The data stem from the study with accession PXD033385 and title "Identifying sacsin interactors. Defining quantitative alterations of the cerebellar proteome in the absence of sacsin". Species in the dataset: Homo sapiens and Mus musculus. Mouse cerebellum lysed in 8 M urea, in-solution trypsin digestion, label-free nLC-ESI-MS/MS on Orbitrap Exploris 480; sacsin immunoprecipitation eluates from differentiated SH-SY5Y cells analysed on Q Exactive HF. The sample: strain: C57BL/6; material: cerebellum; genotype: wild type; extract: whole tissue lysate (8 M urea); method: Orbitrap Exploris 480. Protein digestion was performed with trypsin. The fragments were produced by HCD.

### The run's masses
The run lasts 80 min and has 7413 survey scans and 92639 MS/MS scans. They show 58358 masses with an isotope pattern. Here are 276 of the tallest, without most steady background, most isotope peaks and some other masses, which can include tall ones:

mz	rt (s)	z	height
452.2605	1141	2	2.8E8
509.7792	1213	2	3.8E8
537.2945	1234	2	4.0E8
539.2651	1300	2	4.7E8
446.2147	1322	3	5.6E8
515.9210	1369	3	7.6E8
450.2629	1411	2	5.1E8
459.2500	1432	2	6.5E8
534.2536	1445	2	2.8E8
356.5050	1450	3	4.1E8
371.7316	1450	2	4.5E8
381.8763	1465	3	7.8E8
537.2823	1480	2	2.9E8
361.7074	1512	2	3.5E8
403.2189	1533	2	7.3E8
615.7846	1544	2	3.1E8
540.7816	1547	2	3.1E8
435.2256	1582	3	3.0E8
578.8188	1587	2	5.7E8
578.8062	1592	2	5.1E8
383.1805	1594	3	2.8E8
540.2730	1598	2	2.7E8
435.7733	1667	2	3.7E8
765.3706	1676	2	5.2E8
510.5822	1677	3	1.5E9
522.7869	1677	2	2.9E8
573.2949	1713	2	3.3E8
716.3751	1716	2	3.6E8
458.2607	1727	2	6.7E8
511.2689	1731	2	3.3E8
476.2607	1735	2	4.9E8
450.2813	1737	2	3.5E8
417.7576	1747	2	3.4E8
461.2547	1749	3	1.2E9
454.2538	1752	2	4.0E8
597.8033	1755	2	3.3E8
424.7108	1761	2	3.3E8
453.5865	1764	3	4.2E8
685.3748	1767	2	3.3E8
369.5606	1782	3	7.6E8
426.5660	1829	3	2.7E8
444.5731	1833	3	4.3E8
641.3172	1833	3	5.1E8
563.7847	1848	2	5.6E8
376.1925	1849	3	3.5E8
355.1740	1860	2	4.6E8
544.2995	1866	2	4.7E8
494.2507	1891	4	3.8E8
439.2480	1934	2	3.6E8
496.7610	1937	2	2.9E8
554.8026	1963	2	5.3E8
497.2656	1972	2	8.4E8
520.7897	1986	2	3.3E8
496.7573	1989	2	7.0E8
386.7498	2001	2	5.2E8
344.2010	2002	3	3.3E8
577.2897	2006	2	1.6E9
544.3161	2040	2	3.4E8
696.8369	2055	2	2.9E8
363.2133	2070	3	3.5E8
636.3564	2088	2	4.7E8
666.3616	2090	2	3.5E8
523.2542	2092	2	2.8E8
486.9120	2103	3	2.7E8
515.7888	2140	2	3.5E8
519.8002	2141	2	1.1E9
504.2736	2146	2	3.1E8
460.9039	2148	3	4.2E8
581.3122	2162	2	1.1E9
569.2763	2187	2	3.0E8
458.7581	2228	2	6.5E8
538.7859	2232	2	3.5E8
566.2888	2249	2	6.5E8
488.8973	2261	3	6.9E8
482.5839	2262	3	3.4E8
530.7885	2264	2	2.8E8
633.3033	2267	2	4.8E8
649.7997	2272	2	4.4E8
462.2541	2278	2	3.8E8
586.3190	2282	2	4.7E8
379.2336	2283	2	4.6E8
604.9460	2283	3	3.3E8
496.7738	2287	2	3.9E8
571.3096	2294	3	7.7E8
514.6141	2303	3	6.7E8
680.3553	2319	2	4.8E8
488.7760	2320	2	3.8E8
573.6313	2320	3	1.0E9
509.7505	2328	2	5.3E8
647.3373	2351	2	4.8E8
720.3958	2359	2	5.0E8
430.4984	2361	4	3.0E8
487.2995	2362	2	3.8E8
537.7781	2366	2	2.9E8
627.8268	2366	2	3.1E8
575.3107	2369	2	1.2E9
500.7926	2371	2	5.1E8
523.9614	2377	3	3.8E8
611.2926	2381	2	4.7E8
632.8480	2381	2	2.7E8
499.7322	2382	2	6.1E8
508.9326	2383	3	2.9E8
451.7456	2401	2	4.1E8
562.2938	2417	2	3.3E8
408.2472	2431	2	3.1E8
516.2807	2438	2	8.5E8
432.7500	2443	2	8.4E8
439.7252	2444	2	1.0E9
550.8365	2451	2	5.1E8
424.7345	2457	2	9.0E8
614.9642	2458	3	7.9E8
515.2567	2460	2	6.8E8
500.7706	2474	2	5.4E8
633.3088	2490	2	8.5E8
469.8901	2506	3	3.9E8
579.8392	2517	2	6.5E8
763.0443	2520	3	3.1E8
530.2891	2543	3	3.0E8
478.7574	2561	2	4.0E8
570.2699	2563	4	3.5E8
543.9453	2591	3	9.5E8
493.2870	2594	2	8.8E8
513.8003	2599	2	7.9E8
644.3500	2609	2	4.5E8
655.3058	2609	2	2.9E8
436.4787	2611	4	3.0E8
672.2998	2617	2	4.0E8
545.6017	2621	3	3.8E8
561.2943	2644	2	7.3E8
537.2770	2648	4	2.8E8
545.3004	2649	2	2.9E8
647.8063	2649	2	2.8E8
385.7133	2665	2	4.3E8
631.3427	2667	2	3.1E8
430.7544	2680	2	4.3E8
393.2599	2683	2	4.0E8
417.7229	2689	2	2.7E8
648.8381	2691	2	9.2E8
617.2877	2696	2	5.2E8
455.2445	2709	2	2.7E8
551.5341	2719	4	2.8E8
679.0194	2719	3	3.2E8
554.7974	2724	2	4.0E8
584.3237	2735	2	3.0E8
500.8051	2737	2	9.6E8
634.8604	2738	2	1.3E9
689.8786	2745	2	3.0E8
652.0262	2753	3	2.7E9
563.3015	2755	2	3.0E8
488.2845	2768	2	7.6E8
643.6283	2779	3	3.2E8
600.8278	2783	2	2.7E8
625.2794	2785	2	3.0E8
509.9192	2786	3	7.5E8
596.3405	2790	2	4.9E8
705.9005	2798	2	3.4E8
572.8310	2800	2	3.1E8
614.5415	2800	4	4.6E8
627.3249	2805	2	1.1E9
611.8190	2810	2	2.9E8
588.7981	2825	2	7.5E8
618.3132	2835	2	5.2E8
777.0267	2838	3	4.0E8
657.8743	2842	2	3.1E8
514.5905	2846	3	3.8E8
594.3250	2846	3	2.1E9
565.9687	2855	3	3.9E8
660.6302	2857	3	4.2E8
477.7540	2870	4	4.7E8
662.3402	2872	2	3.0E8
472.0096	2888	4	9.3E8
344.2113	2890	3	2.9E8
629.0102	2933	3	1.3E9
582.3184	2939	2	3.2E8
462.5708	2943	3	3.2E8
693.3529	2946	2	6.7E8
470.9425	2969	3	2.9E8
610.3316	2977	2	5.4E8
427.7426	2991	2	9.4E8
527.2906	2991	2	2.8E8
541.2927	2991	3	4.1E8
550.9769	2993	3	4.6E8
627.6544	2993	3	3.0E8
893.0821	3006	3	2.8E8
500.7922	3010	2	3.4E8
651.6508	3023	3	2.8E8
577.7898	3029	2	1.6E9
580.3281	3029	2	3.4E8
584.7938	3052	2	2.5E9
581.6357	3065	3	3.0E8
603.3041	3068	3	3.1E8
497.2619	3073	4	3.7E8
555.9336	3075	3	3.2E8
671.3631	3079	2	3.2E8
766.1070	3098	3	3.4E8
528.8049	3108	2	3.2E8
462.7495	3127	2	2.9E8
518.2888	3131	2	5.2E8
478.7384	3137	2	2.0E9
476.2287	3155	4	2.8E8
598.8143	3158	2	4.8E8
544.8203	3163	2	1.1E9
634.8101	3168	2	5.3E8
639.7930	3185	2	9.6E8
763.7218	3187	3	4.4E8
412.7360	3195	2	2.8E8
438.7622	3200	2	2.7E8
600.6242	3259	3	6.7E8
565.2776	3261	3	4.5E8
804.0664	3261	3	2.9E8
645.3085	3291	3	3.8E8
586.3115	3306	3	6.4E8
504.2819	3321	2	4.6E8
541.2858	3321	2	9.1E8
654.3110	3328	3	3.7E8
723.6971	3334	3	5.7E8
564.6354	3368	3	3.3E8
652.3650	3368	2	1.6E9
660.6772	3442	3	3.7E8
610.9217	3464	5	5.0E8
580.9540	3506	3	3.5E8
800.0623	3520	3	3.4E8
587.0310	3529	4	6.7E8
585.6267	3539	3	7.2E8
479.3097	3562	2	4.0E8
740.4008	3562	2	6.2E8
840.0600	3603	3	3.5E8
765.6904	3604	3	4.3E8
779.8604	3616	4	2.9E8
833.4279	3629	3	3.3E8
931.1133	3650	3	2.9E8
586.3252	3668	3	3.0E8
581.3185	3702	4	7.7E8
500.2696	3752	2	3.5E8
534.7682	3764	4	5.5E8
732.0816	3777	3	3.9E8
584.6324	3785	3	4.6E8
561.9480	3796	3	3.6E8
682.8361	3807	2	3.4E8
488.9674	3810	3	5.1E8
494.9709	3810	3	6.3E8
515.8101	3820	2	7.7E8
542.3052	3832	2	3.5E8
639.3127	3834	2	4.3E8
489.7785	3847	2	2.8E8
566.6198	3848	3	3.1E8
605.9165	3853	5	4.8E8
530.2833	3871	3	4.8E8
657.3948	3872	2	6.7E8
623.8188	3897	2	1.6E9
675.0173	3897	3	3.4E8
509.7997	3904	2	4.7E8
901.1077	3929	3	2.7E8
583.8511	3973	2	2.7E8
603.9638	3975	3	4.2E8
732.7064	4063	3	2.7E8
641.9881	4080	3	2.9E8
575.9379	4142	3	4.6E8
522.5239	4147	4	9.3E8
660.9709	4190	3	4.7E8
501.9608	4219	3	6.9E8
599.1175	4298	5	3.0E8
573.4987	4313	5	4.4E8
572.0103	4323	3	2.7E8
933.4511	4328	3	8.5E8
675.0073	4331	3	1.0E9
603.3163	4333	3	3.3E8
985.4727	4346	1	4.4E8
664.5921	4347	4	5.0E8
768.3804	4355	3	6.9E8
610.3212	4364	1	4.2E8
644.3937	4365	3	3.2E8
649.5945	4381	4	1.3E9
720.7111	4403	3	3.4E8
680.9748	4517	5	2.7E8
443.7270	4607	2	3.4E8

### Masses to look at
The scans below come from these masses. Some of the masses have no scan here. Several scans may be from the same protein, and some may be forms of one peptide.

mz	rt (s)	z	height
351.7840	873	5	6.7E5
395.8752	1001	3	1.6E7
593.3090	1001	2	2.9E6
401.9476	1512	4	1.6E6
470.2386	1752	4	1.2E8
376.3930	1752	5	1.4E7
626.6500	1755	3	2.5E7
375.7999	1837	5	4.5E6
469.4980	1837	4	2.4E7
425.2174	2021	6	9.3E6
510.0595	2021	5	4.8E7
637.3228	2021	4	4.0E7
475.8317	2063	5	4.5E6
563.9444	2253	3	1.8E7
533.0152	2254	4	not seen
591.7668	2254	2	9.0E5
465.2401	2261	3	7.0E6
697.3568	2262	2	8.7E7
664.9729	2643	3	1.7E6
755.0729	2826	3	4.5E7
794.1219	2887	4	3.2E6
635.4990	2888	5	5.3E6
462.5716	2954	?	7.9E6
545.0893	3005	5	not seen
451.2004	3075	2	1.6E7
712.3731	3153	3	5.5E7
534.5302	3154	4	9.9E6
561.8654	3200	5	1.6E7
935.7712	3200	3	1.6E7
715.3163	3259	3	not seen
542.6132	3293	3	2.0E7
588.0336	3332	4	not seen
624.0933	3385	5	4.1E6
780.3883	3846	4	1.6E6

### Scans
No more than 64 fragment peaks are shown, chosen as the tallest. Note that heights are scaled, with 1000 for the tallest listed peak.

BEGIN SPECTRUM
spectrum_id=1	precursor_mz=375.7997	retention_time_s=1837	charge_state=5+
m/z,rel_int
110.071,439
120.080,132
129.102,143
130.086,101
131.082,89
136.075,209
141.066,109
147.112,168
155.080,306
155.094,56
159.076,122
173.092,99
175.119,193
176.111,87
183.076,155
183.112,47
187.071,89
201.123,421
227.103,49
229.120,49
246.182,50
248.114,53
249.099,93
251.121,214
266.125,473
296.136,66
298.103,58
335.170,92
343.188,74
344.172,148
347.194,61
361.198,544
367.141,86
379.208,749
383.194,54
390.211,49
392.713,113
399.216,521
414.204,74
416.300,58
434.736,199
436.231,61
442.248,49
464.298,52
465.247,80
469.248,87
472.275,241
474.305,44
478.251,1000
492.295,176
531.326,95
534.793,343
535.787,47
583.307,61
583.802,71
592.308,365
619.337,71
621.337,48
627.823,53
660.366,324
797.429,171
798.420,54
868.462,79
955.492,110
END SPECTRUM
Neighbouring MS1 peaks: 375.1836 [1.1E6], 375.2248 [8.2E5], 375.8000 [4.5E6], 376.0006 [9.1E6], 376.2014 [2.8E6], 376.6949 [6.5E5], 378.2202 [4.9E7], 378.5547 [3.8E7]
Suggested sequence: HQLLEADISAHEDRLK 0.99
Peak identities:
- imm(H), 110.07
- y1-H2O, 129.10
- y1-NH3, 130.09
- internal SA-CO, 131.08
- internal SA-H2O, 141.07
- y1, 147.11
- internal SA, 159.08
- internal IS-H2O, 183.11
- internal AD, 187.07
- internal IS, 201.12
- internal DI, 229.12
- b2-H2O, 248.11
- b2-NH3, 249.10
- b2, 266.13
- internal SAH, 296.14
- b3-H2O, 361.20
- b3, 379.21
- y6-H2O 2+, 390.21
- y6 2+, 399.22
- y3, 416.30
- y7 2+, 434.74
- a4, 464.30
- y8-H2O 2+, 469.25
- y8 2+, 478.25
- b4, 492.30
- y4, 531.33
- y9 2+, 534.79
- y10-H2O 2+, 583.31
- y10 2+, 592.31
- b5, 621.34
- y11 2+, 627.82
- y5, 660.37
- y6, 797.43
- y7, 868.46
- y8, 955.49

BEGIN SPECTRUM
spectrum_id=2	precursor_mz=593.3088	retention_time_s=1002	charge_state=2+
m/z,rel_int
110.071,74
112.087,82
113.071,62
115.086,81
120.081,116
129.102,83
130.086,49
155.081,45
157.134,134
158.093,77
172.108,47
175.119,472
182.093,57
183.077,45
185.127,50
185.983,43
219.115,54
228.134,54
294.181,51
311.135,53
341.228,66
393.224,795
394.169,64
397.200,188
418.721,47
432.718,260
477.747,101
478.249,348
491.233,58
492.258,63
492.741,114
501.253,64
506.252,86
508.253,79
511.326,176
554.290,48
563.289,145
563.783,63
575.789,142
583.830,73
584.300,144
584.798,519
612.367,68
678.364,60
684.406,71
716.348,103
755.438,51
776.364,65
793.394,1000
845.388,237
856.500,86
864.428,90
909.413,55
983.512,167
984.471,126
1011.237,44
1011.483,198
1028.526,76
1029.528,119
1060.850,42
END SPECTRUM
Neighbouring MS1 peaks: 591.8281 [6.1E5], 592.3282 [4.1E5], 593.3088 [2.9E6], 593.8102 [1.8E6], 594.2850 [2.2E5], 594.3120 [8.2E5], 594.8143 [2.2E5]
Suggested sequence: ALREAHDAFR 0.99
Peak identities:
- imm(H), 110.07
- imm(R-NH3), 112.09
- imm(F), 120.08
- a2, 157.13
- y1-NH3, 158.09
- y1, 175.12
- b2, 185.13
- b3, 341.23
- y3, 393.22
- b7 2+, 397.20
- b8 2+, 432.72
- y8 2+, 501.25
- b9 2+, 506.25
- y4, 508.25
- precursor-H2O 2+, 584.30
- precursor-NH3 2+, 584.80
- b6, 678.36
- y6, 716.35
- b7-NH3, 776.36
- b7, 793.39
- y7, 845.39
- b8, 864.43
- y8-NH3, 984.47

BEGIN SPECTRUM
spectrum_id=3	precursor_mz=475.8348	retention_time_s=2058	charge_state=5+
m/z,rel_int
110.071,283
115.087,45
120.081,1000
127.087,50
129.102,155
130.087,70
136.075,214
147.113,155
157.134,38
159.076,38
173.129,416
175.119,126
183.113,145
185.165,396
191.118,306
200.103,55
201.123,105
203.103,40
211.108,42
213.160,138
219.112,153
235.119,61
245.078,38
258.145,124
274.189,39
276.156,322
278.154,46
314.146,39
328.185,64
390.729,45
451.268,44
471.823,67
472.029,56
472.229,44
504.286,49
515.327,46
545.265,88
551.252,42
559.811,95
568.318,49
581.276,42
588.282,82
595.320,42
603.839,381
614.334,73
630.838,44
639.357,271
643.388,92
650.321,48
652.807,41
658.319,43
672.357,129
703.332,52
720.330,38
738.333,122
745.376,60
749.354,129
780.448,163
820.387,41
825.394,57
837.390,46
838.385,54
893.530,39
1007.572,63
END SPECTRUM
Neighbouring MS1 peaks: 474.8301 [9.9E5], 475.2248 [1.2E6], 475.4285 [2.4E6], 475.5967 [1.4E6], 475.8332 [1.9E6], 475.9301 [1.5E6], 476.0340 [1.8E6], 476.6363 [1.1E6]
Suggested sequence: SLNNFRAEQPHQHAMYYLR 0.90
Peak identities:
- imm(H), 110.07
- imm(F), 120.08
- imm(Y), 136.08
- a2, 173.13
- y1, 175.12
- b2-H2O, 183.11
- b2, 201.12
- y3, 451.27
- precursor-H2O 5+, 472.23
- y4, 614.33
- y10 2+, 658.32
- b12-NH3 2+, 703.33
- y5, 745.38
Looks chimeric with: FAAQNLHQNLIR [z=3] - b2 219.11, y4 515.33, y5 643.39, y6 780.45, y7 893.53, y8 1007.57

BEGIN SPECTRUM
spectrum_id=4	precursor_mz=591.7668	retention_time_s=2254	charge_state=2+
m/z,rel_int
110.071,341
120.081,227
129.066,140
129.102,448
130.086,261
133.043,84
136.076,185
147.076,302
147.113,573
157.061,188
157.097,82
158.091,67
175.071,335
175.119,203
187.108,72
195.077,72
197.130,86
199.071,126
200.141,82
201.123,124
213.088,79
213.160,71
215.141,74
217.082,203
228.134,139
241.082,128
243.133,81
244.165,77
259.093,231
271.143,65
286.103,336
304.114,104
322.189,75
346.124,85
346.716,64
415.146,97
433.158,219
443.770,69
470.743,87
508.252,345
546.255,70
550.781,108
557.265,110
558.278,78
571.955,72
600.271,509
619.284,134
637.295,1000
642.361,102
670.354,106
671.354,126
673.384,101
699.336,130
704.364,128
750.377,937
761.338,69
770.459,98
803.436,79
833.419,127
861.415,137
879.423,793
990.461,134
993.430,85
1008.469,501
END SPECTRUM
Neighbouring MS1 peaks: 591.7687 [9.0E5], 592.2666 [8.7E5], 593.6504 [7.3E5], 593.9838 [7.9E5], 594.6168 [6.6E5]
Suggested sequence: SSEEIES(+27.99)AFR 0.90
Peak identities:
- imm(F), 120.08
- a2, 147.08
- b2-H2O, 157.06
- y1-NH3, 158.09
- b2, 175.07
- y1, 175.12
- internal SE-H2O, 199.07
- internal EI-CO, 215.14
- internal SE, 217.08
- internal EE-H2O, 241.08
- internal EI, 243.13
- internal EE, 259.09
- b3-H2O, 286.10
- b3, 304.11
- y2, 322.19
- internal SEE, 346.12
- b4-H2O, 415.15
- b4, 433.16
- y4, 508.25
- y5-H2O, 619.28
- y5, 637.30
- y6, 750.38
- y7-H2O, 861.42
- y7, 879.42
- y8-H2O, 990.46
- y8, 1008.47

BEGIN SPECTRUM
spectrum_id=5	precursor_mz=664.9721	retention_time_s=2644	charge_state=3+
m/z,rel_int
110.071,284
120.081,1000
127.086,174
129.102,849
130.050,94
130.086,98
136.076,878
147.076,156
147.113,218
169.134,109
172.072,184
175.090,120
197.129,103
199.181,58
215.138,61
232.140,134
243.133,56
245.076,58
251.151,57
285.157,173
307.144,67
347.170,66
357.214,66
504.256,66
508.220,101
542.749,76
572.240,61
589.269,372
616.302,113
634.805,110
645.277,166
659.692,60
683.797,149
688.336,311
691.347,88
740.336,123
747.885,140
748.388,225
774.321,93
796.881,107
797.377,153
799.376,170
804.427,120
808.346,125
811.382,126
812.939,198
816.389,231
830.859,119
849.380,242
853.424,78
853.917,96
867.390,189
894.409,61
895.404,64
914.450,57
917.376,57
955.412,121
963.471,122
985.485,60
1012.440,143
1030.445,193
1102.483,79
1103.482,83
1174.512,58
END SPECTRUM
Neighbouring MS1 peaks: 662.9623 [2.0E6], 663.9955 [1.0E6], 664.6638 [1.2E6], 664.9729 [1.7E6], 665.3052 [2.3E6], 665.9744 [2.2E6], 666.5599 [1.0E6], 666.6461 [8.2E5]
Suggested sequence: IHIEDDGSYFQVNQDGR 0.99
Peak identities:
- imm(H), 110.07
- imm(F), 120.08
- imm(Y), 136.08
- internal IE-CO, 215.14
- y2, 232.14
- internal IE, 243.13
- internal ED, 245.08
- b2, 251.15
- y3, 347.17
- y5-NH3, 572.24
- y5, 589.27
- y6, 688.34
- y7-NH3, 799.38
- y7, 816.39
- b8-H2O, 849.38
- b8, 867.39
- y8, 963.47
- b9-H2O, 1012.44
- b9, 1030.45

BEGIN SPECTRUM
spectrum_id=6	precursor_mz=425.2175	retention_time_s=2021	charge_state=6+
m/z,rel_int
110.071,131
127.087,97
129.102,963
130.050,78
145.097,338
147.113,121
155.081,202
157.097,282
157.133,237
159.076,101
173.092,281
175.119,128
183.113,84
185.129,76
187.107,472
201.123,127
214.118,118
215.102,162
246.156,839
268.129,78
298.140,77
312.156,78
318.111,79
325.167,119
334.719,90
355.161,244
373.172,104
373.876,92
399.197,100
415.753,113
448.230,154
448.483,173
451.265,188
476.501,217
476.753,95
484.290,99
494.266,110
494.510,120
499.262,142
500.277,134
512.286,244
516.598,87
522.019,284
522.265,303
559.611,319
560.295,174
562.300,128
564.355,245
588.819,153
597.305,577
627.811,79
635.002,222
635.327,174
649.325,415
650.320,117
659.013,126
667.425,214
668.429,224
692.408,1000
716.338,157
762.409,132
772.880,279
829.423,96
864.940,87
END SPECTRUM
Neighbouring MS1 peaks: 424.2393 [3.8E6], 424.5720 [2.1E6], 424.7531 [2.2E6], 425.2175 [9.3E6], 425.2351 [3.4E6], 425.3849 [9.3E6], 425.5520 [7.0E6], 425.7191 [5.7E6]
Suggested sequence: DVTGAEALLERHQEHRTEIDAR 0.90
Peak identities:
- imm(H), 110.07
- y1, 175.12
- a2, 187.11
- b2, 215.10
- y2, 246.16
- b3-H2O, 298.14
- b4-H2O, 355.16
- b4, 373.17
- y8 2+, 499.26
- y12 3+, 516.60
- y13 3+, 559.61
- y14 3+, 597.31
- y10 2+, 627.81
- y15 3+, 635.00

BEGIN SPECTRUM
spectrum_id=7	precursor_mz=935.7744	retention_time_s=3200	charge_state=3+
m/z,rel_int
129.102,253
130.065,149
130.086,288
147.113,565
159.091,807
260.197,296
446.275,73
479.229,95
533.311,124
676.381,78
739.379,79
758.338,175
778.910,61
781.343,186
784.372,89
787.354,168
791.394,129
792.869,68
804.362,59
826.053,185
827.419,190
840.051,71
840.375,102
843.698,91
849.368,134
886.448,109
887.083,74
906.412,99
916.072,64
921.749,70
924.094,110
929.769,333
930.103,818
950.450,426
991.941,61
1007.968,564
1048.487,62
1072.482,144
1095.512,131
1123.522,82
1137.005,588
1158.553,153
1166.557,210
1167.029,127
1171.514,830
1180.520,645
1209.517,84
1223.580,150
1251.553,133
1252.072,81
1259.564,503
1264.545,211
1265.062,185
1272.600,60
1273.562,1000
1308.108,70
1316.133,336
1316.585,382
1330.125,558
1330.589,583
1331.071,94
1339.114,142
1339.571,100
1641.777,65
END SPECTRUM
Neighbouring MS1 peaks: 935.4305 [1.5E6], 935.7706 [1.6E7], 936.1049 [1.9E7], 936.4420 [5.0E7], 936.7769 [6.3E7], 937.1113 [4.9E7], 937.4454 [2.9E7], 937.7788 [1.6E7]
Suggested sequence: LSESHRLHQFFRDMDDEESWIK 0.90
Peak identities:
- y1-H2O, 129.10
- y1-NH3, 130.09
- y1, 147.11
- imm(W), 159.09
- y2, 260.20
- y3, 446.28
- y4, 533.31
- y6, 791.39
- y19 3+, 826.05
- b13 2+, 827.42
- y7, 906.41
- precursor-H2O 3+, 929.77
- precursor-NH3 3+, 930.10
- b15 2+, 950.45
- y15 2+, 991.94
- b16 2+, 1007.97
- y16 2+, 1048.49
- b17 2+, 1072.48
- b18 2+, 1137.01
- b19-H2O 2+, 1171.51
- b19 2+, 1180.52
- b20-H2O 2+, 1264.55
- b20-NH3 2+, 1265.06
- b20 2+, 1273.56
Looks chimeric with: HTGPGILSM(+15.99)ANAGPNTNGSQFFIC(+57.02)TAK [z=3] - y4 479.23, b7 676.38, y6 739.38, y7 886.45, b12 1166.56, b13 1223.58, y11 1272.60, y15 1641.78

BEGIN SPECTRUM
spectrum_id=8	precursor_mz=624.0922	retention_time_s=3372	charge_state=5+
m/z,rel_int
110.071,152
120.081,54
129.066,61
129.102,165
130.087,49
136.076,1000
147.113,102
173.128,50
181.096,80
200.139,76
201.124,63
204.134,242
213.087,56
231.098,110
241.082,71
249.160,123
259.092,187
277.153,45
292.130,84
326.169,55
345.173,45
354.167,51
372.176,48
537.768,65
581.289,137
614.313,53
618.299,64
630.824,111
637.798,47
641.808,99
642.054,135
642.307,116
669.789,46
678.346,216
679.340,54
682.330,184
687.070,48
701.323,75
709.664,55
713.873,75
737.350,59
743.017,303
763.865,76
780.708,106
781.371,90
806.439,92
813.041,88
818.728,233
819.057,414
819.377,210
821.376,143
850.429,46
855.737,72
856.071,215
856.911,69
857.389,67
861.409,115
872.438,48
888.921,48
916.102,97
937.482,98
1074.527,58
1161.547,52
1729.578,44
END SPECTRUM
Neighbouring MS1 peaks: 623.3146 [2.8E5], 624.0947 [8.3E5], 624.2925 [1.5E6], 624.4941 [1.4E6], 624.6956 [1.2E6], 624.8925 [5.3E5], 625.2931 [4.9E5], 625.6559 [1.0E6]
Suggested sequence: EELYQNLTREQADYCVSHMKPYVDGK 0.99
Peak identities:
- imm(H), 110.07
- y1-H2O, 129.10
- y1-NH3, 130.09
- imm(Y), 136.08
- y1, 147.11
- y2, 204.13
- a2, 231.10
- b2-H2O, 241.08
- internal LY-CO, 249.16
- b2, 259.09
- internal LY, 277.15
- internal YQ, 292.13
- b3-H2O, 354.17
- b3, 372.18
- y9 2+, 537.77
- y5, 581.29
- y11 2+, 630.82
- y6, 678.35
- y12 2+, 682.33
- y19 3+, 743.02
- y13 2+, 763.87
- y20 3+, 780.71
- y7, 806.44
- y21 3+, 818.73
- y21 3+ iso1, 819.06
- y14 2+, 821.38
- y22 3+, 861.41
- y8, 937.48
- y9, 1074.53
- y20-H2O 2+, 1161.55

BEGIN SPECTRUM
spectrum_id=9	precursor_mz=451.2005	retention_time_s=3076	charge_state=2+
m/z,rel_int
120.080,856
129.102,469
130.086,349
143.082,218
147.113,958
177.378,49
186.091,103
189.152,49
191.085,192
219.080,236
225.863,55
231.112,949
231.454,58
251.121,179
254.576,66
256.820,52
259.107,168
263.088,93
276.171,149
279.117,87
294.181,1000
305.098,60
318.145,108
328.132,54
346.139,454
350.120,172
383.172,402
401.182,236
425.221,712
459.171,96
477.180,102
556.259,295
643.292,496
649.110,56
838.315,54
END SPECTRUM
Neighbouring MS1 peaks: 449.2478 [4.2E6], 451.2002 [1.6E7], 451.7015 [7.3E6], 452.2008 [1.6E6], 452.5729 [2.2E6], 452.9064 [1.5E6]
Suggested sequence: (-18.01)-EFSMMFK 0.75
Peak identities:
- imm(F), 120.08
- y1-H2O, 129.10
- y1-NH3, 130.09
- y1, 147.11
- internal SM-CO, 191.09
- internal SM, 219.08
- a2, 231.11
- internal MF-CO, 251.12
- b2, 259.11
- internal MM, 263.09
- y2-H2O, 276.17
- internal MF, 279.12
- y2, 294.18
- a3, 318.15
- b3-H2O, 328.13
- b3, 346.14
- internal SMM, 350.12
- y3, 425.22
- b4-H2O, 459.17
- b4, 477.18
- y4, 556.26
- y5, 643.29

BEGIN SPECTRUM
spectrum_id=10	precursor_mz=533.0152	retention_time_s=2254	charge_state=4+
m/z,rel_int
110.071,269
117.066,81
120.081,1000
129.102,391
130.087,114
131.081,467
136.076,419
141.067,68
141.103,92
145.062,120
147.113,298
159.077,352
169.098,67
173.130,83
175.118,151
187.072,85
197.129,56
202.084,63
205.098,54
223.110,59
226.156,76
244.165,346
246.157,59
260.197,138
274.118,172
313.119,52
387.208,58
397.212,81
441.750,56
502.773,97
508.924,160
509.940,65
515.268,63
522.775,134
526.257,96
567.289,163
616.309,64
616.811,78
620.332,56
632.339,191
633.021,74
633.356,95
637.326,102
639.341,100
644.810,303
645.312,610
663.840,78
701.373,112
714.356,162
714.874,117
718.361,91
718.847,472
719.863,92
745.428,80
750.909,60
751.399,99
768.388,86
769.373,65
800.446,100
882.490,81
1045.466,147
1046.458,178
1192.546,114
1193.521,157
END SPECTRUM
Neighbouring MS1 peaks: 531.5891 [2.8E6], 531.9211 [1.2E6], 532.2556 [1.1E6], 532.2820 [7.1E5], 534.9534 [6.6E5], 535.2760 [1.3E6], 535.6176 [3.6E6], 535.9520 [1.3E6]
Suggested sequence: KLEASRPDFFNQEYQTR 0.60
Peak identities:
- imm(F), 120.08
- imm(Y), 136.08
- y1, 175.12
- b9 2+, 522.78
- y4, 567.29
- b11-NH3 2+, 644.81

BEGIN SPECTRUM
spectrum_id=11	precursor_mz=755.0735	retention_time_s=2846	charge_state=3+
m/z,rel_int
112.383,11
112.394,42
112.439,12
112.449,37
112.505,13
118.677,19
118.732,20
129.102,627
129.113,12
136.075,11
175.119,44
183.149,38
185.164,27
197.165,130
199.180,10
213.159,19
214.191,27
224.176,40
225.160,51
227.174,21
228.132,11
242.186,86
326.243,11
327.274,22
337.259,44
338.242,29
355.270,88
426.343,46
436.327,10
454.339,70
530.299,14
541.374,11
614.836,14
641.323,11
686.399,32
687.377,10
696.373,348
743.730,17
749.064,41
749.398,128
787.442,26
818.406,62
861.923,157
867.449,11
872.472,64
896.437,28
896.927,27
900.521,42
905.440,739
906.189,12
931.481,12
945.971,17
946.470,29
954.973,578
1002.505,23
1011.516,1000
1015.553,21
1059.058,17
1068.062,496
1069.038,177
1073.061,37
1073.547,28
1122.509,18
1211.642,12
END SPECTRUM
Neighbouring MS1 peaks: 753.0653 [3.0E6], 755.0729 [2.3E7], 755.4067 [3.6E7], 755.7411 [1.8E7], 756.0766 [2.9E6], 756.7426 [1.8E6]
Suggested sequence: KLLVSSEDYGRDLTGVQNLR 0.99
Peak identities:
- imm(R), 129.11
- imm(Y), 136.08
- y1, 175.12
- internal LV-CO, 185.16
- internal LL-CO, 199.18
- internal LV, 213.16
- a2, 214.19
- b2-H2O, 224.18
- b2-NH3, 225.16
- internal LL, 227.17
- internal VQ, 228.13
- b2, 242.19
- internal LLV, 326.24
- a3, 327.27
- b3-H2O, 337.26
- b3-NH3, 338.24
- b3, 355.27
- a4, 426.34
- b4-H2O, 436.33
- b4, 454.34
- y4, 530.30
- b5, 541.37
- y11 2+, 614.84
- y6, 686.40
- y12 2+, 696.37
- precursor-H2O 3+, 749.06
- precursor-NH3 3+, 749.40
- y7, 787.44
- y14 2+, 818.41
- y15 2+, 861.92
- b16 2+, 867.45
- b8, 872.47
- y16-H2O 2+, 896.44
- y16-NH3 2+, 896.93
- y8, 900.52
- y16 2+, 905.44
- b17 2+, 931.48
- y17-H2O 2+, 945.97
- y17-H2O 2+ iso1, 946.47
- y17 2+, 954.97
- y18-H2O 2+, 1002.51
- y18 2+, 1011.52
- y9, 1015.55
- y19-H2O 2+, 1059.06
- y19 2+, 1068.06
- y11-NH3, 1211.64

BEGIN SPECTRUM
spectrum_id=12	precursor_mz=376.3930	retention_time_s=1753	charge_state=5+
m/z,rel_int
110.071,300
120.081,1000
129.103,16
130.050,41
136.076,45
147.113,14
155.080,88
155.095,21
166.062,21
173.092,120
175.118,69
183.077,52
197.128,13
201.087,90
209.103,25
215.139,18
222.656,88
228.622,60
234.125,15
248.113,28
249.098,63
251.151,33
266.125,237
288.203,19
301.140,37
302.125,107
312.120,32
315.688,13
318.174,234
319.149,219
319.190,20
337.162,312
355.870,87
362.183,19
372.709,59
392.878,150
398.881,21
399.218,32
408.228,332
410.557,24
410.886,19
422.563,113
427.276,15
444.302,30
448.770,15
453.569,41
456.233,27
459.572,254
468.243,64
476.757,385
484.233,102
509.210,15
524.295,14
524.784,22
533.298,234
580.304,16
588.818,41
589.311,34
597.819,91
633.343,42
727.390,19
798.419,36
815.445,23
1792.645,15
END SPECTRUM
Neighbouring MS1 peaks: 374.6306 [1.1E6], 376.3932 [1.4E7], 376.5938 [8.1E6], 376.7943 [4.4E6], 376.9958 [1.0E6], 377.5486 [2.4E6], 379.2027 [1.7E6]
Suggested sequence: HQAFEAELHANADRIR 0.99
Peak identities:
- imm(H), 110.07
- imm(F), 120.08
- internal EA-CO, 173.09
- y1, 175.12
- internal EA-H2O, 183.08
- internal EA, 201.09
- internal HA, 209.10
- y3 2+, 222.66
- b2-H2O, 248.11
- b2-NH3, 249.10
- internal LH, 251.15
- b2, 266.13
- y2, 288.20
- y5 2+, 315.69
- y8 3+, 318.17
- b3-H2O, 319.15
- b3, 337.16
- y9 3+, 355.87
- y6 2+, 372.71
- y10 3+, 398.88
- y7-H2O 2+, 399.22
- y7 2+, 408.23
- y11 3+, 422.56
- y3-NH3, 427.28
- y3, 444.30
- a4, 456.23
- y8-NH3 2+, 468.24
- y8 2+, 476.76
- b4, 484.23
- y9-H2O 2+, 524.30
- y9-NH3 2+, 524.78
- y9 2+, 533.30
- y10-H2O 2+, 588.82
- y10-NH3 2+, 589.31
- y10 2+, 597.82
- y11 2+, 633.34
- y6-NH3, 727.39
- y7-NH3, 798.42
- y7, 815.45

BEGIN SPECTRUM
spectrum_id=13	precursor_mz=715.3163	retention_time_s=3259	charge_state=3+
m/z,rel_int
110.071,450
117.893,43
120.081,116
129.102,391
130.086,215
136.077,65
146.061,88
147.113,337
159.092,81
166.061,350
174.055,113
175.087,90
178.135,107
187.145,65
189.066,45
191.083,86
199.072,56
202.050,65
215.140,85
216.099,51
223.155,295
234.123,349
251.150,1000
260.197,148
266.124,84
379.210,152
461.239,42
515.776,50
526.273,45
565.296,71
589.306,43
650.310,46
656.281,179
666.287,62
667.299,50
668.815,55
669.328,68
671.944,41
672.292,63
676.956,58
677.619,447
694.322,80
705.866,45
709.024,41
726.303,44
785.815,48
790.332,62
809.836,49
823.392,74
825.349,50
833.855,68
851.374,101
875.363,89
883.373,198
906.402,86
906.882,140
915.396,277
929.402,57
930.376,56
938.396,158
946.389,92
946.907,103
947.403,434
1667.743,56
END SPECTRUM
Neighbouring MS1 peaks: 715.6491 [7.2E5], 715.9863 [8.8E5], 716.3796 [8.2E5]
Suggested sequence: LHQFFRDM(+15.99)DDEESW(+31.99)IK 0.90
Peak identities:
- imm(H), 110.07
- imm(F), 120.08
- y1-H2O, 129.10
- y1-NH3, 130.09
- y1, 147.11
- imm(W), 159.09
- a2, 223.16
- b2, 251.15
- y2, 260.20
- internal HQ, 266.12
- b3, 379.21
- y3-NH3, 461.24
- b4, 526.27
- y4, 565.30
- y15 3+, 677.62
- b12 2+, 790.33
- y12 2+, 809.84
- y6, 823.39
- b13 2+, 833.86
- y13-CH4SO 2+, 851.37
- y13 2+, 883.37
- y7, 938.40
- y14 2+, 947.40

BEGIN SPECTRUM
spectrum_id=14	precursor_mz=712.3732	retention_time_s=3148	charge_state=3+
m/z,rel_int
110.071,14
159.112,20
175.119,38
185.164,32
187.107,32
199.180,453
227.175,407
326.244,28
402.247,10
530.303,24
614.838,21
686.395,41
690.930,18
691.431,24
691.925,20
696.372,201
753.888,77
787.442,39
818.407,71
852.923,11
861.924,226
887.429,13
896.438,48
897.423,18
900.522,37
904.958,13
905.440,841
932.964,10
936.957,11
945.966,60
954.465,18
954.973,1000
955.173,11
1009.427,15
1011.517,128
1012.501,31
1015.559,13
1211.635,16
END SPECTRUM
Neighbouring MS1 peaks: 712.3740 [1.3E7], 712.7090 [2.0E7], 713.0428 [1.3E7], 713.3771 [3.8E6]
Relative to scan 11, this peptide measures about 128.10 Da lighter. Recurring here: scan 11's y9, y11 2+, y12 2+, y14 2+, y15 2+, y16 2+, y17 2+ and y18 2+. Shifted by that mass: scan 11's b3 to 227.18 (b2 here), b4 to 326.24 (b3 here).
Suggested sequence: LLVSSEDYGRDLTGVQNLR 0.99
Peak identities:
- internal VS-CO, 159.11
- y1, 175.12
- internal VS, 187.11
- a2, 199.18
- b2, 227.18
- b3, 326.24
- y3, 402.25
- y4, 530.30
- y11 2+, 614.84
- y6, 686.40
- y12 2+, 696.37
- y7, 787.44
- y14 2+, 818.41
- y15-H2O 2+, 852.92
- y15 2+, 861.92
- y16-H2O 2+, 896.44
- y8, 900.52
- y16 2+, 905.44
- y17-H2O 2+, 945.97
- y17 2+, 954.97
- y18 2+, 1011.52
- y9, 1015.56

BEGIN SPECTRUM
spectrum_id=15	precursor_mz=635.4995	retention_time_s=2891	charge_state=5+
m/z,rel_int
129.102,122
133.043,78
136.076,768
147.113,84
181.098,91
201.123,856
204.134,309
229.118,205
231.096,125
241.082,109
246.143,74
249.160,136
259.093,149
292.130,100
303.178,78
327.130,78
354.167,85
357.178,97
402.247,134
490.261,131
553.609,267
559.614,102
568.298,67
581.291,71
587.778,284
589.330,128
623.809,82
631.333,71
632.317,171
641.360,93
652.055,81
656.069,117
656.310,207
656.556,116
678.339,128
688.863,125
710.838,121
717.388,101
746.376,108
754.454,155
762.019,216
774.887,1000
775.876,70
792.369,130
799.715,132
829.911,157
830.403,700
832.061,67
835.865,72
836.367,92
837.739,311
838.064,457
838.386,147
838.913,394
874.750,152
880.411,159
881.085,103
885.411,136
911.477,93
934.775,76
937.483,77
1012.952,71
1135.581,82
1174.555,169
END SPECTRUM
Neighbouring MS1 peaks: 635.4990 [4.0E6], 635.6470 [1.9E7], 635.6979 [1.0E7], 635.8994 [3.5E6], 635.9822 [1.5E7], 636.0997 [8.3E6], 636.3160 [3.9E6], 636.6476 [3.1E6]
Relative to scan 8, the neutral mass is about 57.04 Da heavier. Shared peaks include that scan's b2, y1, y2, y5, y6 and y8. Shifted by that mass, divided by the ion's charge: that scan's y12 2+ to 710.84, y13 2+ to 792.37, y19 3+ to 762.02, y20 3+ to 799.72, y21 3+ to 837.74.
Suggested sequence: EELYQNLTREQADYC(+57.02)VSHMKPYVDGK 0.99
Peak identities:
- y1-H2O, 129.10
- imm(C(cam)), 133.04
- imm(Y), 136.08
- y1, 147.11
- y2, 204.13
- a2, 231.10
- b2-H2O, 241.08
- b2, 259.09
- b3-H2O, 354.17
- y5, 581.29
- y6, 678.34
- y12 2+, 710.84
- y19 3+, 762.02
- y13 2+, 792.37
- y20 3+, 799.72
- y21 3+, 837.74
- y22 3+, 880.41
- y15 2+, 885.41
- y23 3+, 934.78
- y8, 937.48
Looks chimeric with: AAVDAGFVPNDMQVGQTGK [z=3] - b4 357.18, y5 490.26, y6 589.33, y7 717.39, y11 1174.56

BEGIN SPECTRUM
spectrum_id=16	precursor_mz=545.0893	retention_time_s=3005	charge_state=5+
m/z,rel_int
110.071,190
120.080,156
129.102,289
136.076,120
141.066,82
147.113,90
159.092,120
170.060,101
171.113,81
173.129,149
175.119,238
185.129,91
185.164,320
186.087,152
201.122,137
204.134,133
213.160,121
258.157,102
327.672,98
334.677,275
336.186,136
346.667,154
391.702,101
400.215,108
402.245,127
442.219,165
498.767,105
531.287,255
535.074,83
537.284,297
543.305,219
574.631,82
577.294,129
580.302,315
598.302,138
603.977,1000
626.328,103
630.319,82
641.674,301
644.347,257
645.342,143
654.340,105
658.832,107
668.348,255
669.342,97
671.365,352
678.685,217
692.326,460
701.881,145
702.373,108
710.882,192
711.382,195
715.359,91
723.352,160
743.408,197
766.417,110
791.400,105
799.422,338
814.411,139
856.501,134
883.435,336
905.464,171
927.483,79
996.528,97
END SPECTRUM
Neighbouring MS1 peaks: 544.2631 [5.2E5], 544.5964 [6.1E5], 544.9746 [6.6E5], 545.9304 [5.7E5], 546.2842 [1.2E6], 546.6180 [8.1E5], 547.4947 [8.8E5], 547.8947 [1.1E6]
Suggested sequence: WRSLQQLAEERSQLLGSAHEVQR 0.99
Peak identities:
- imm(H), 110.07
- imm(W), 159.09
- internal LG, 171.11
- internal SL-CO, 173.13
- y1, 175.12
- internal LA, 185.13
- internal SL, 201.12
- b5-NH3 2+, 327.67
- y5 2+, 334.68
- b5 2+, 336.19
- b6-NH3 2+, 391.70
- b6 2+, 400.22
- y3, 402.25
- y8 2+, 442.22
- y9 2+, 498.77
- y4, 531.29
- y14 3+, 537.28
- b4, 543.31
- y15 3+, 580.30
- y16 3+, 603.98
- y17 3+, 641.67
- b5-NH3, 654.34
- y5, 668.35
- b5, 671.37
- b6, 799.42
- y8, 883.44
- y16 2+, 905.46
- y9, 996.53

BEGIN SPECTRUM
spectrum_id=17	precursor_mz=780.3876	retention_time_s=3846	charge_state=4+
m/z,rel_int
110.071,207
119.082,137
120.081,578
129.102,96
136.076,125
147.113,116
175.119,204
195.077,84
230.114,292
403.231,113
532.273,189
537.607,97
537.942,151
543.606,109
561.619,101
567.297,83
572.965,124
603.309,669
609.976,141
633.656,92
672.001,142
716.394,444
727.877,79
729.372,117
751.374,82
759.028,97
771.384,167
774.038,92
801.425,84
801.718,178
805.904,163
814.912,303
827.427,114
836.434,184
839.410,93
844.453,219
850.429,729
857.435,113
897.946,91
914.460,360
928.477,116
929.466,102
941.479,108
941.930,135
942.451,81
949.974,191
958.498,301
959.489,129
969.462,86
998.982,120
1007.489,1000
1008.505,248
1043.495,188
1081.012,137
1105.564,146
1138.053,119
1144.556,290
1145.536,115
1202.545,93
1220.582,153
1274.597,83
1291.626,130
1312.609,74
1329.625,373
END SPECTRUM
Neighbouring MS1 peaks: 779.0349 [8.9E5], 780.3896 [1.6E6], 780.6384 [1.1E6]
Suggested sequence: ALREAHDAFRSSLSSAQADFNQLAELDR 0.99
Peak identities:
- imm(H), 110.07
- imm(F), 120.08
- y1, 175.12
- y3, 403.23
- y4, 532.27
- b15 3+, 543.61
- b16 3+, 567.30
- y5, 603.31
- b17 3+, 609.98
- b18 3+, 633.66
- b19 3+, 672.00
- y6, 716.39
- b13 2+, 727.88
- b21 3+, 759.03
- b14 2+, 771.38
- b22 3+, 801.72
- b15-H2O 2+, 805.90
- b15 2+, 814.91
- y7-NH3, 827.43
- b23 3+, 839.41
- y7, 844.45
- b16 2+, 850.43
- b17 2+, 914.46
- y8-NH3, 941.48
- b18 2+, 949.97
- y8, 958.50
- b19-NH3 2+, 998.98
- b19 2+, 1007.49
- b20 2+, 1081.01
- y9, 1105.56
- b21 2+, 1138.05
- y10, 1220.58
- y11-NH3, 1274.60
- y11, 1291.63

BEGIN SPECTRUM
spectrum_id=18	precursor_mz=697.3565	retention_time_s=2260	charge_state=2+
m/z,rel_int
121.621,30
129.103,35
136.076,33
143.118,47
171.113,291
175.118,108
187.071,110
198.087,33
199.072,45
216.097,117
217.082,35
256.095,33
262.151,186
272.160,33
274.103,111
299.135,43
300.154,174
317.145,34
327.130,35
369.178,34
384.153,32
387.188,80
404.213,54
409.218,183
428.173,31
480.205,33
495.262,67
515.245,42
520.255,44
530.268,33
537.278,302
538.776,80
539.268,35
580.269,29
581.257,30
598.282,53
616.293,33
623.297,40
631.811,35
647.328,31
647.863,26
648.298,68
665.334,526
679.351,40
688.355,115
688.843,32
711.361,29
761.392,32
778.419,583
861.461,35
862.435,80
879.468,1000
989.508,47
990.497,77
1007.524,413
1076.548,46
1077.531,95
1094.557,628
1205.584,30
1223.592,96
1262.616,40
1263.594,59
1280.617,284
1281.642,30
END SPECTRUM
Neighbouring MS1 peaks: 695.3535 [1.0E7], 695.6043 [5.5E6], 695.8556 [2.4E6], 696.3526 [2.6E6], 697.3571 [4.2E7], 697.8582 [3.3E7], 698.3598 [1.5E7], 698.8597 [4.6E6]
Suggested sequence: LGESQTLQQFSR 0.99
Peak identities:
- a2, 143.12
- b2, 171.11
- y1, 175.12
- internal GE, 187.07
- internal SQ-H2O, 198.09
- internal ES-H2O, 199.07
- internal SQ, 216.10
- internal ES, 217.08
- internal GES-H2O, 256.10
- y2, 262.15
- a3, 272.16
- internal GES, 274.10
- internal SQT-H2O, 299.14
- b3, 300.15
- internal SQT, 317.15
- b4-H2O, 369.18
- b4, 387.19
- y3, 409.22
- y8-H2O 2+, 495.26
- b5, 515.25
- y4-NH3, 520.26
- y4, 537.28
- y9-H2O 2+, 538.78
- y9-NH3 2+, 539.27
- b6-H2O, 598.28
- b6, 616.29
- y11-H2O 2+, 631.81
- y5-H2O, 647.33
- y5, 665.33
- precursor-H2O 2+, 688.36
- precursor-NH3 2+, 688.84
- b7-H2O, 711.36
- y6-NH3, 761.39
- y6, 778.42
- y7-H2O, 861.46
- y7-NH3, 862.44
- y7, 879.47
- y8-H2O, 989.51
- y8-NH3, 990.50
- y8, 1007.52
- y9-H2O, 1076.55
- y9-NH3, 1077.53
- y9, 1094.56
- y10-H2O, 1205.58
- y10, 1223.59
- y11-H2O, 1262.62
- y11-NH3, 1263.59
- y11, 1280.62

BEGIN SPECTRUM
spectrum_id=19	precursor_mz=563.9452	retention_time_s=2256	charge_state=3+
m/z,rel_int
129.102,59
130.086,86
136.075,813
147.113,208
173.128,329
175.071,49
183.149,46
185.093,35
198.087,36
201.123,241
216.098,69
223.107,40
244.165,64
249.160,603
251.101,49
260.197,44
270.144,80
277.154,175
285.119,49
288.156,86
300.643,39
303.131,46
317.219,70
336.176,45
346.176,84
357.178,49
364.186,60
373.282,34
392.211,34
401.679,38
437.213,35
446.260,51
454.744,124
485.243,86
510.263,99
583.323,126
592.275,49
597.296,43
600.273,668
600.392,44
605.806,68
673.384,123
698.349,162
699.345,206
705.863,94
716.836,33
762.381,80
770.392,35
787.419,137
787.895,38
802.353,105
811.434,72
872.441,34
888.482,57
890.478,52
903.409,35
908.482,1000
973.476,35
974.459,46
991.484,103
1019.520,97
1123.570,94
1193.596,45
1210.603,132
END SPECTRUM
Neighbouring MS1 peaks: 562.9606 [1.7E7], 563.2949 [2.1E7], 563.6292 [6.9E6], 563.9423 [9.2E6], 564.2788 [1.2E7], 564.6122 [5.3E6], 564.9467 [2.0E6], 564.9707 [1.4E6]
Suggested sequence: DRVNDVCTNGQDLIK 0.99
Peak identities:
- y1-H2O, 129.10
- y1-NH3, 130.09
- y1, 147.11
- y2, 260.20
- b5 2+, 300.64
- internal QDL, 357.18
- y3, 373.28
- b7 2+, 401.68
- b4, 485.24
- b5, 600.27
- y6, 673.38
- b6, 699.35
- y7-NH3, 770.39
- y7, 787.42
- y14 2+, 787.90
- b7, 802.35
- y8, 888.48
- b8, 903.41
- y9-H2O, 973.48
- y9-NH3, 974.46
- y9, 991.48

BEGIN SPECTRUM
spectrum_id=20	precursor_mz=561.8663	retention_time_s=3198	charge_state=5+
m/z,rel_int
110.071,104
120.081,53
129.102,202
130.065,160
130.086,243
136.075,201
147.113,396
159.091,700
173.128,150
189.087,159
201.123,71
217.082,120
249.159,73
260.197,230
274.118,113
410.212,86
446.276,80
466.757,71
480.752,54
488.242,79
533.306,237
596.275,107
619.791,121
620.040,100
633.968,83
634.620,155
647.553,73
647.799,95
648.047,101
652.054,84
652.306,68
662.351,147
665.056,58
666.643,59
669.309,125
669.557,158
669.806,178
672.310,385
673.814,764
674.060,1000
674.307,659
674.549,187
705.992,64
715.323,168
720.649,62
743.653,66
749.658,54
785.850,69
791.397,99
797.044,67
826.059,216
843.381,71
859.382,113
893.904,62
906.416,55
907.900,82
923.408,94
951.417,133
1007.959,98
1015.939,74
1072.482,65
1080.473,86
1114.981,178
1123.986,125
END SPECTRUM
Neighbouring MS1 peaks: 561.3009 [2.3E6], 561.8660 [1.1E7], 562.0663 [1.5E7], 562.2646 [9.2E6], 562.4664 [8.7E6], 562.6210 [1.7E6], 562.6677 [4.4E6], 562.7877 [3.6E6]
Same neutral mass as scan 7, at another charge and at about the same time. The peaks in common include scan 7's b17 2+, y1, y2, y3, y4, y6, y7 and y19 3+.
Suggested sequence: LSESHRLHQFFRDMDDEESWIK 0.99
Peak identities:
- imm(H), 110.07
- imm(F), 120.08
- y1-H2O, 129.10
- y1-NH3, 130.09
- y1, 147.11
- imm(W), 159.09
- a2, 173.13
- b2, 201.12
- y2, 260.20
- y3, 446.28
- b8 2+, 480.75
- y4, 533.31
- b15 3+, 633.97
- y5, 662.35
- b16 3+, 672.31
- b17 3+, 715.32
- y12 2+, 785.85
- y6, 791.40
- y18 3+, 797.04
- y19 3+, 826.06
- y13 2+, 859.38
- y7, 906.42
- y14 2+, 923.41
- b16 2+, 1007.96
- b17 2+, 1072.48

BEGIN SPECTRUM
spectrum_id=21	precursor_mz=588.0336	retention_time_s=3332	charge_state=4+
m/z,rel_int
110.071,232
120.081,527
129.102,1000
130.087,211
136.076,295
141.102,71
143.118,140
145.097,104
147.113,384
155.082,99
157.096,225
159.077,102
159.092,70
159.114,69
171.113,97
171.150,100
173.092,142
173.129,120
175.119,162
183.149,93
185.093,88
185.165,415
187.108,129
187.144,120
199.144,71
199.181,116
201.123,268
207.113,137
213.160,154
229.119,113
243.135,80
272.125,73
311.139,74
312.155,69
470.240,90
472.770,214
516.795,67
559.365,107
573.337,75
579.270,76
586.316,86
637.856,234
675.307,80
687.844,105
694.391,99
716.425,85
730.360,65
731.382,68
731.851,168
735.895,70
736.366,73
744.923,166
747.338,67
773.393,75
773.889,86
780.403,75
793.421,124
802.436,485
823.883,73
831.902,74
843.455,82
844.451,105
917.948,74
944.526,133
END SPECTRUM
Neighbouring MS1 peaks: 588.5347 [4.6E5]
Suggested sequence: GVIDMGNSLIERGAC(+57.02)AGSEDAVK 0.90
Peak identities:
- a2, 129.10
- y1-NH3, 130.09
- y1, 147.11
- b2, 157.10
- y3 2+, 159.11
- y13 2+, 675.31
- y14 2+, 731.85
- y16 2+, 831.90

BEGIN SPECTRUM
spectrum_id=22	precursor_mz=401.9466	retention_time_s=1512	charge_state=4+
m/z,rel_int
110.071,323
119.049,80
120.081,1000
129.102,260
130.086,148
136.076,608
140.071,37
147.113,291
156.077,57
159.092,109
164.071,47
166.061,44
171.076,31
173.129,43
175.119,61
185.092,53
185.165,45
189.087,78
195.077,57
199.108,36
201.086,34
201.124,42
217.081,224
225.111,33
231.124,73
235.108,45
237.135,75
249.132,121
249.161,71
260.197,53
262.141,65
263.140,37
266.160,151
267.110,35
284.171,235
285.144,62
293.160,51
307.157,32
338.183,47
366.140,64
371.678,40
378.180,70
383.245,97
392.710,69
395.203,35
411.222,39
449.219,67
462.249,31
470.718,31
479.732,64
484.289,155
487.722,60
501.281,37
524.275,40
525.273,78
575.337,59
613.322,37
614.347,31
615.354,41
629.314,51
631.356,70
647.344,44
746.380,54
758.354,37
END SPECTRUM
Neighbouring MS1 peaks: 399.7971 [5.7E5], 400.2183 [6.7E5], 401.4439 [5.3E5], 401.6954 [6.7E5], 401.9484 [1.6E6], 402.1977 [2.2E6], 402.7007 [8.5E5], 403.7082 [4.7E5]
Suggested sequence: unassigned

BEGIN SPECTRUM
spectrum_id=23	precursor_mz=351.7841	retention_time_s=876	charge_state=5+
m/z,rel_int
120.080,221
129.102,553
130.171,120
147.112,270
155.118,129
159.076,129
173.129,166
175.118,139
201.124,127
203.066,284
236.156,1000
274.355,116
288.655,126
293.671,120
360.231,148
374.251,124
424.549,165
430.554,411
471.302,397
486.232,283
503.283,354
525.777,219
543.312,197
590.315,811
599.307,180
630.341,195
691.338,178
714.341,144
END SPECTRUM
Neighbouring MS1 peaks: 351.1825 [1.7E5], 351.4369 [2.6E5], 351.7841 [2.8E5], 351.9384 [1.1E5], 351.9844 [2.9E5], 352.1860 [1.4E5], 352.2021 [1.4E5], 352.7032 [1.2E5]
Suggested sequence: unassigned

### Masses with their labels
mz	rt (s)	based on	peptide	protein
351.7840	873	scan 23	unlabelled	-
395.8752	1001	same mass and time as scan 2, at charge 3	ALREAHDAFR	Sptan1
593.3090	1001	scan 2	ALREAHDAFR	Sptan1
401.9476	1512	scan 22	unlabelled	-
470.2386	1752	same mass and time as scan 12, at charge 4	HQAFEAELHANADRIR	Sptan1
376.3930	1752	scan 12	HQAFEAELHANADRIR	Sptan1
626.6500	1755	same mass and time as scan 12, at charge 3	HQAFEAELHANADRIR	Sptan1
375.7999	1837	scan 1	HQLLEADISAHEDRLK	Sptan1
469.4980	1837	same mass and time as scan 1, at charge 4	HQLLEADISAHEDRLK	Sptan1
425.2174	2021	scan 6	DVTGAEALLERHQEHRTEIDAR	Sptan1
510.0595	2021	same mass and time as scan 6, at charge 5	DVTGAEALLERHQEHRTEIDAR	Sptan1
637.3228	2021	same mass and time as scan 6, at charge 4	DVTGAEALLERHQEHRTEIDAR	Sptan1
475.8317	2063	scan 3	SLNNFRAEQPHQHAMYYLR	Ide
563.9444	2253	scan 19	DRVNDVCTNGQDLIK	Sptan1
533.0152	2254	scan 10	KLEASRPDFFNQEYQTR (uncertain)	Ciao3, if the peptide is right
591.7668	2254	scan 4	SSEEIES(+27.99)AFR	Sptan1
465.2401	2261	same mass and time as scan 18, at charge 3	LGESQTLQQFSR	Sptan1
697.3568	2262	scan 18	LGESQTLQQFSR	Sptan1
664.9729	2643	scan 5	IHIEDDGSYFQVNQDGR	Ciao3
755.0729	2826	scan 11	KLLVSSEDYGRDLTGVQNLR	Sptan1
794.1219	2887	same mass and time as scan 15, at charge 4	EELYQNLTREQADYC(+57.02)VSHMKPYVDGK	Sptan1
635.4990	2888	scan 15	EELYQNLTREQADYC(+57.02)VSHMKPYVDGK	Sptan1
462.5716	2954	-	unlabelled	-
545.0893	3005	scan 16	WRSLQQLAEERSQLLGSAHEVQR	Sptan1
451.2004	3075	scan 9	(-18.01)-EFSMMFK (uncertain)	Sptan1, if the peptide is right
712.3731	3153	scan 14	LLVSSEDYGRDLTGVQNLR	Sptan1
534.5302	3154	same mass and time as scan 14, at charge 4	LLVSSEDYGRDLTGVQNLR	Sptan1
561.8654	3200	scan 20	LSESHRLHQFFRDMDDEESWIK	Sptan1
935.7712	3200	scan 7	LSESHRLHQFFRDMDDEESWIK	Sptan1
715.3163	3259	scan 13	LHQFFRDM(+15.99)DDEESW(+31.99)IK	Sptan1
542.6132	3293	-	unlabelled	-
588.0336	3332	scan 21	GVIDMGNSLIERGAC(+57.02)AGSEDAVK	Sptan1
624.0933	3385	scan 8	EELYQNLTREQADYCVSHMKPYVDGK	Sptan1
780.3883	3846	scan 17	ALREAHDAFRSSLSSAQADFNQLAELDR	Sptan1

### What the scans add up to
- Scans 1, 2, 4, 6, 7, 8, 11, 12, 13, 14, 15, 16, 17, 18, 19, 20 and 21: 15 peptides of Spectrin alpha chain, non-erythrocytic 1 (Sptan1, P16546). These scans cover residues 1215-1237, 1370-1391, 1547-1558, 1592-1630, 1700-1715, 1760-1781, 1784-1803, 1924-1938, 2128-2155, 2405-2414 and 2427-2452 of its 2472 residues. Scan 9 may belong here too.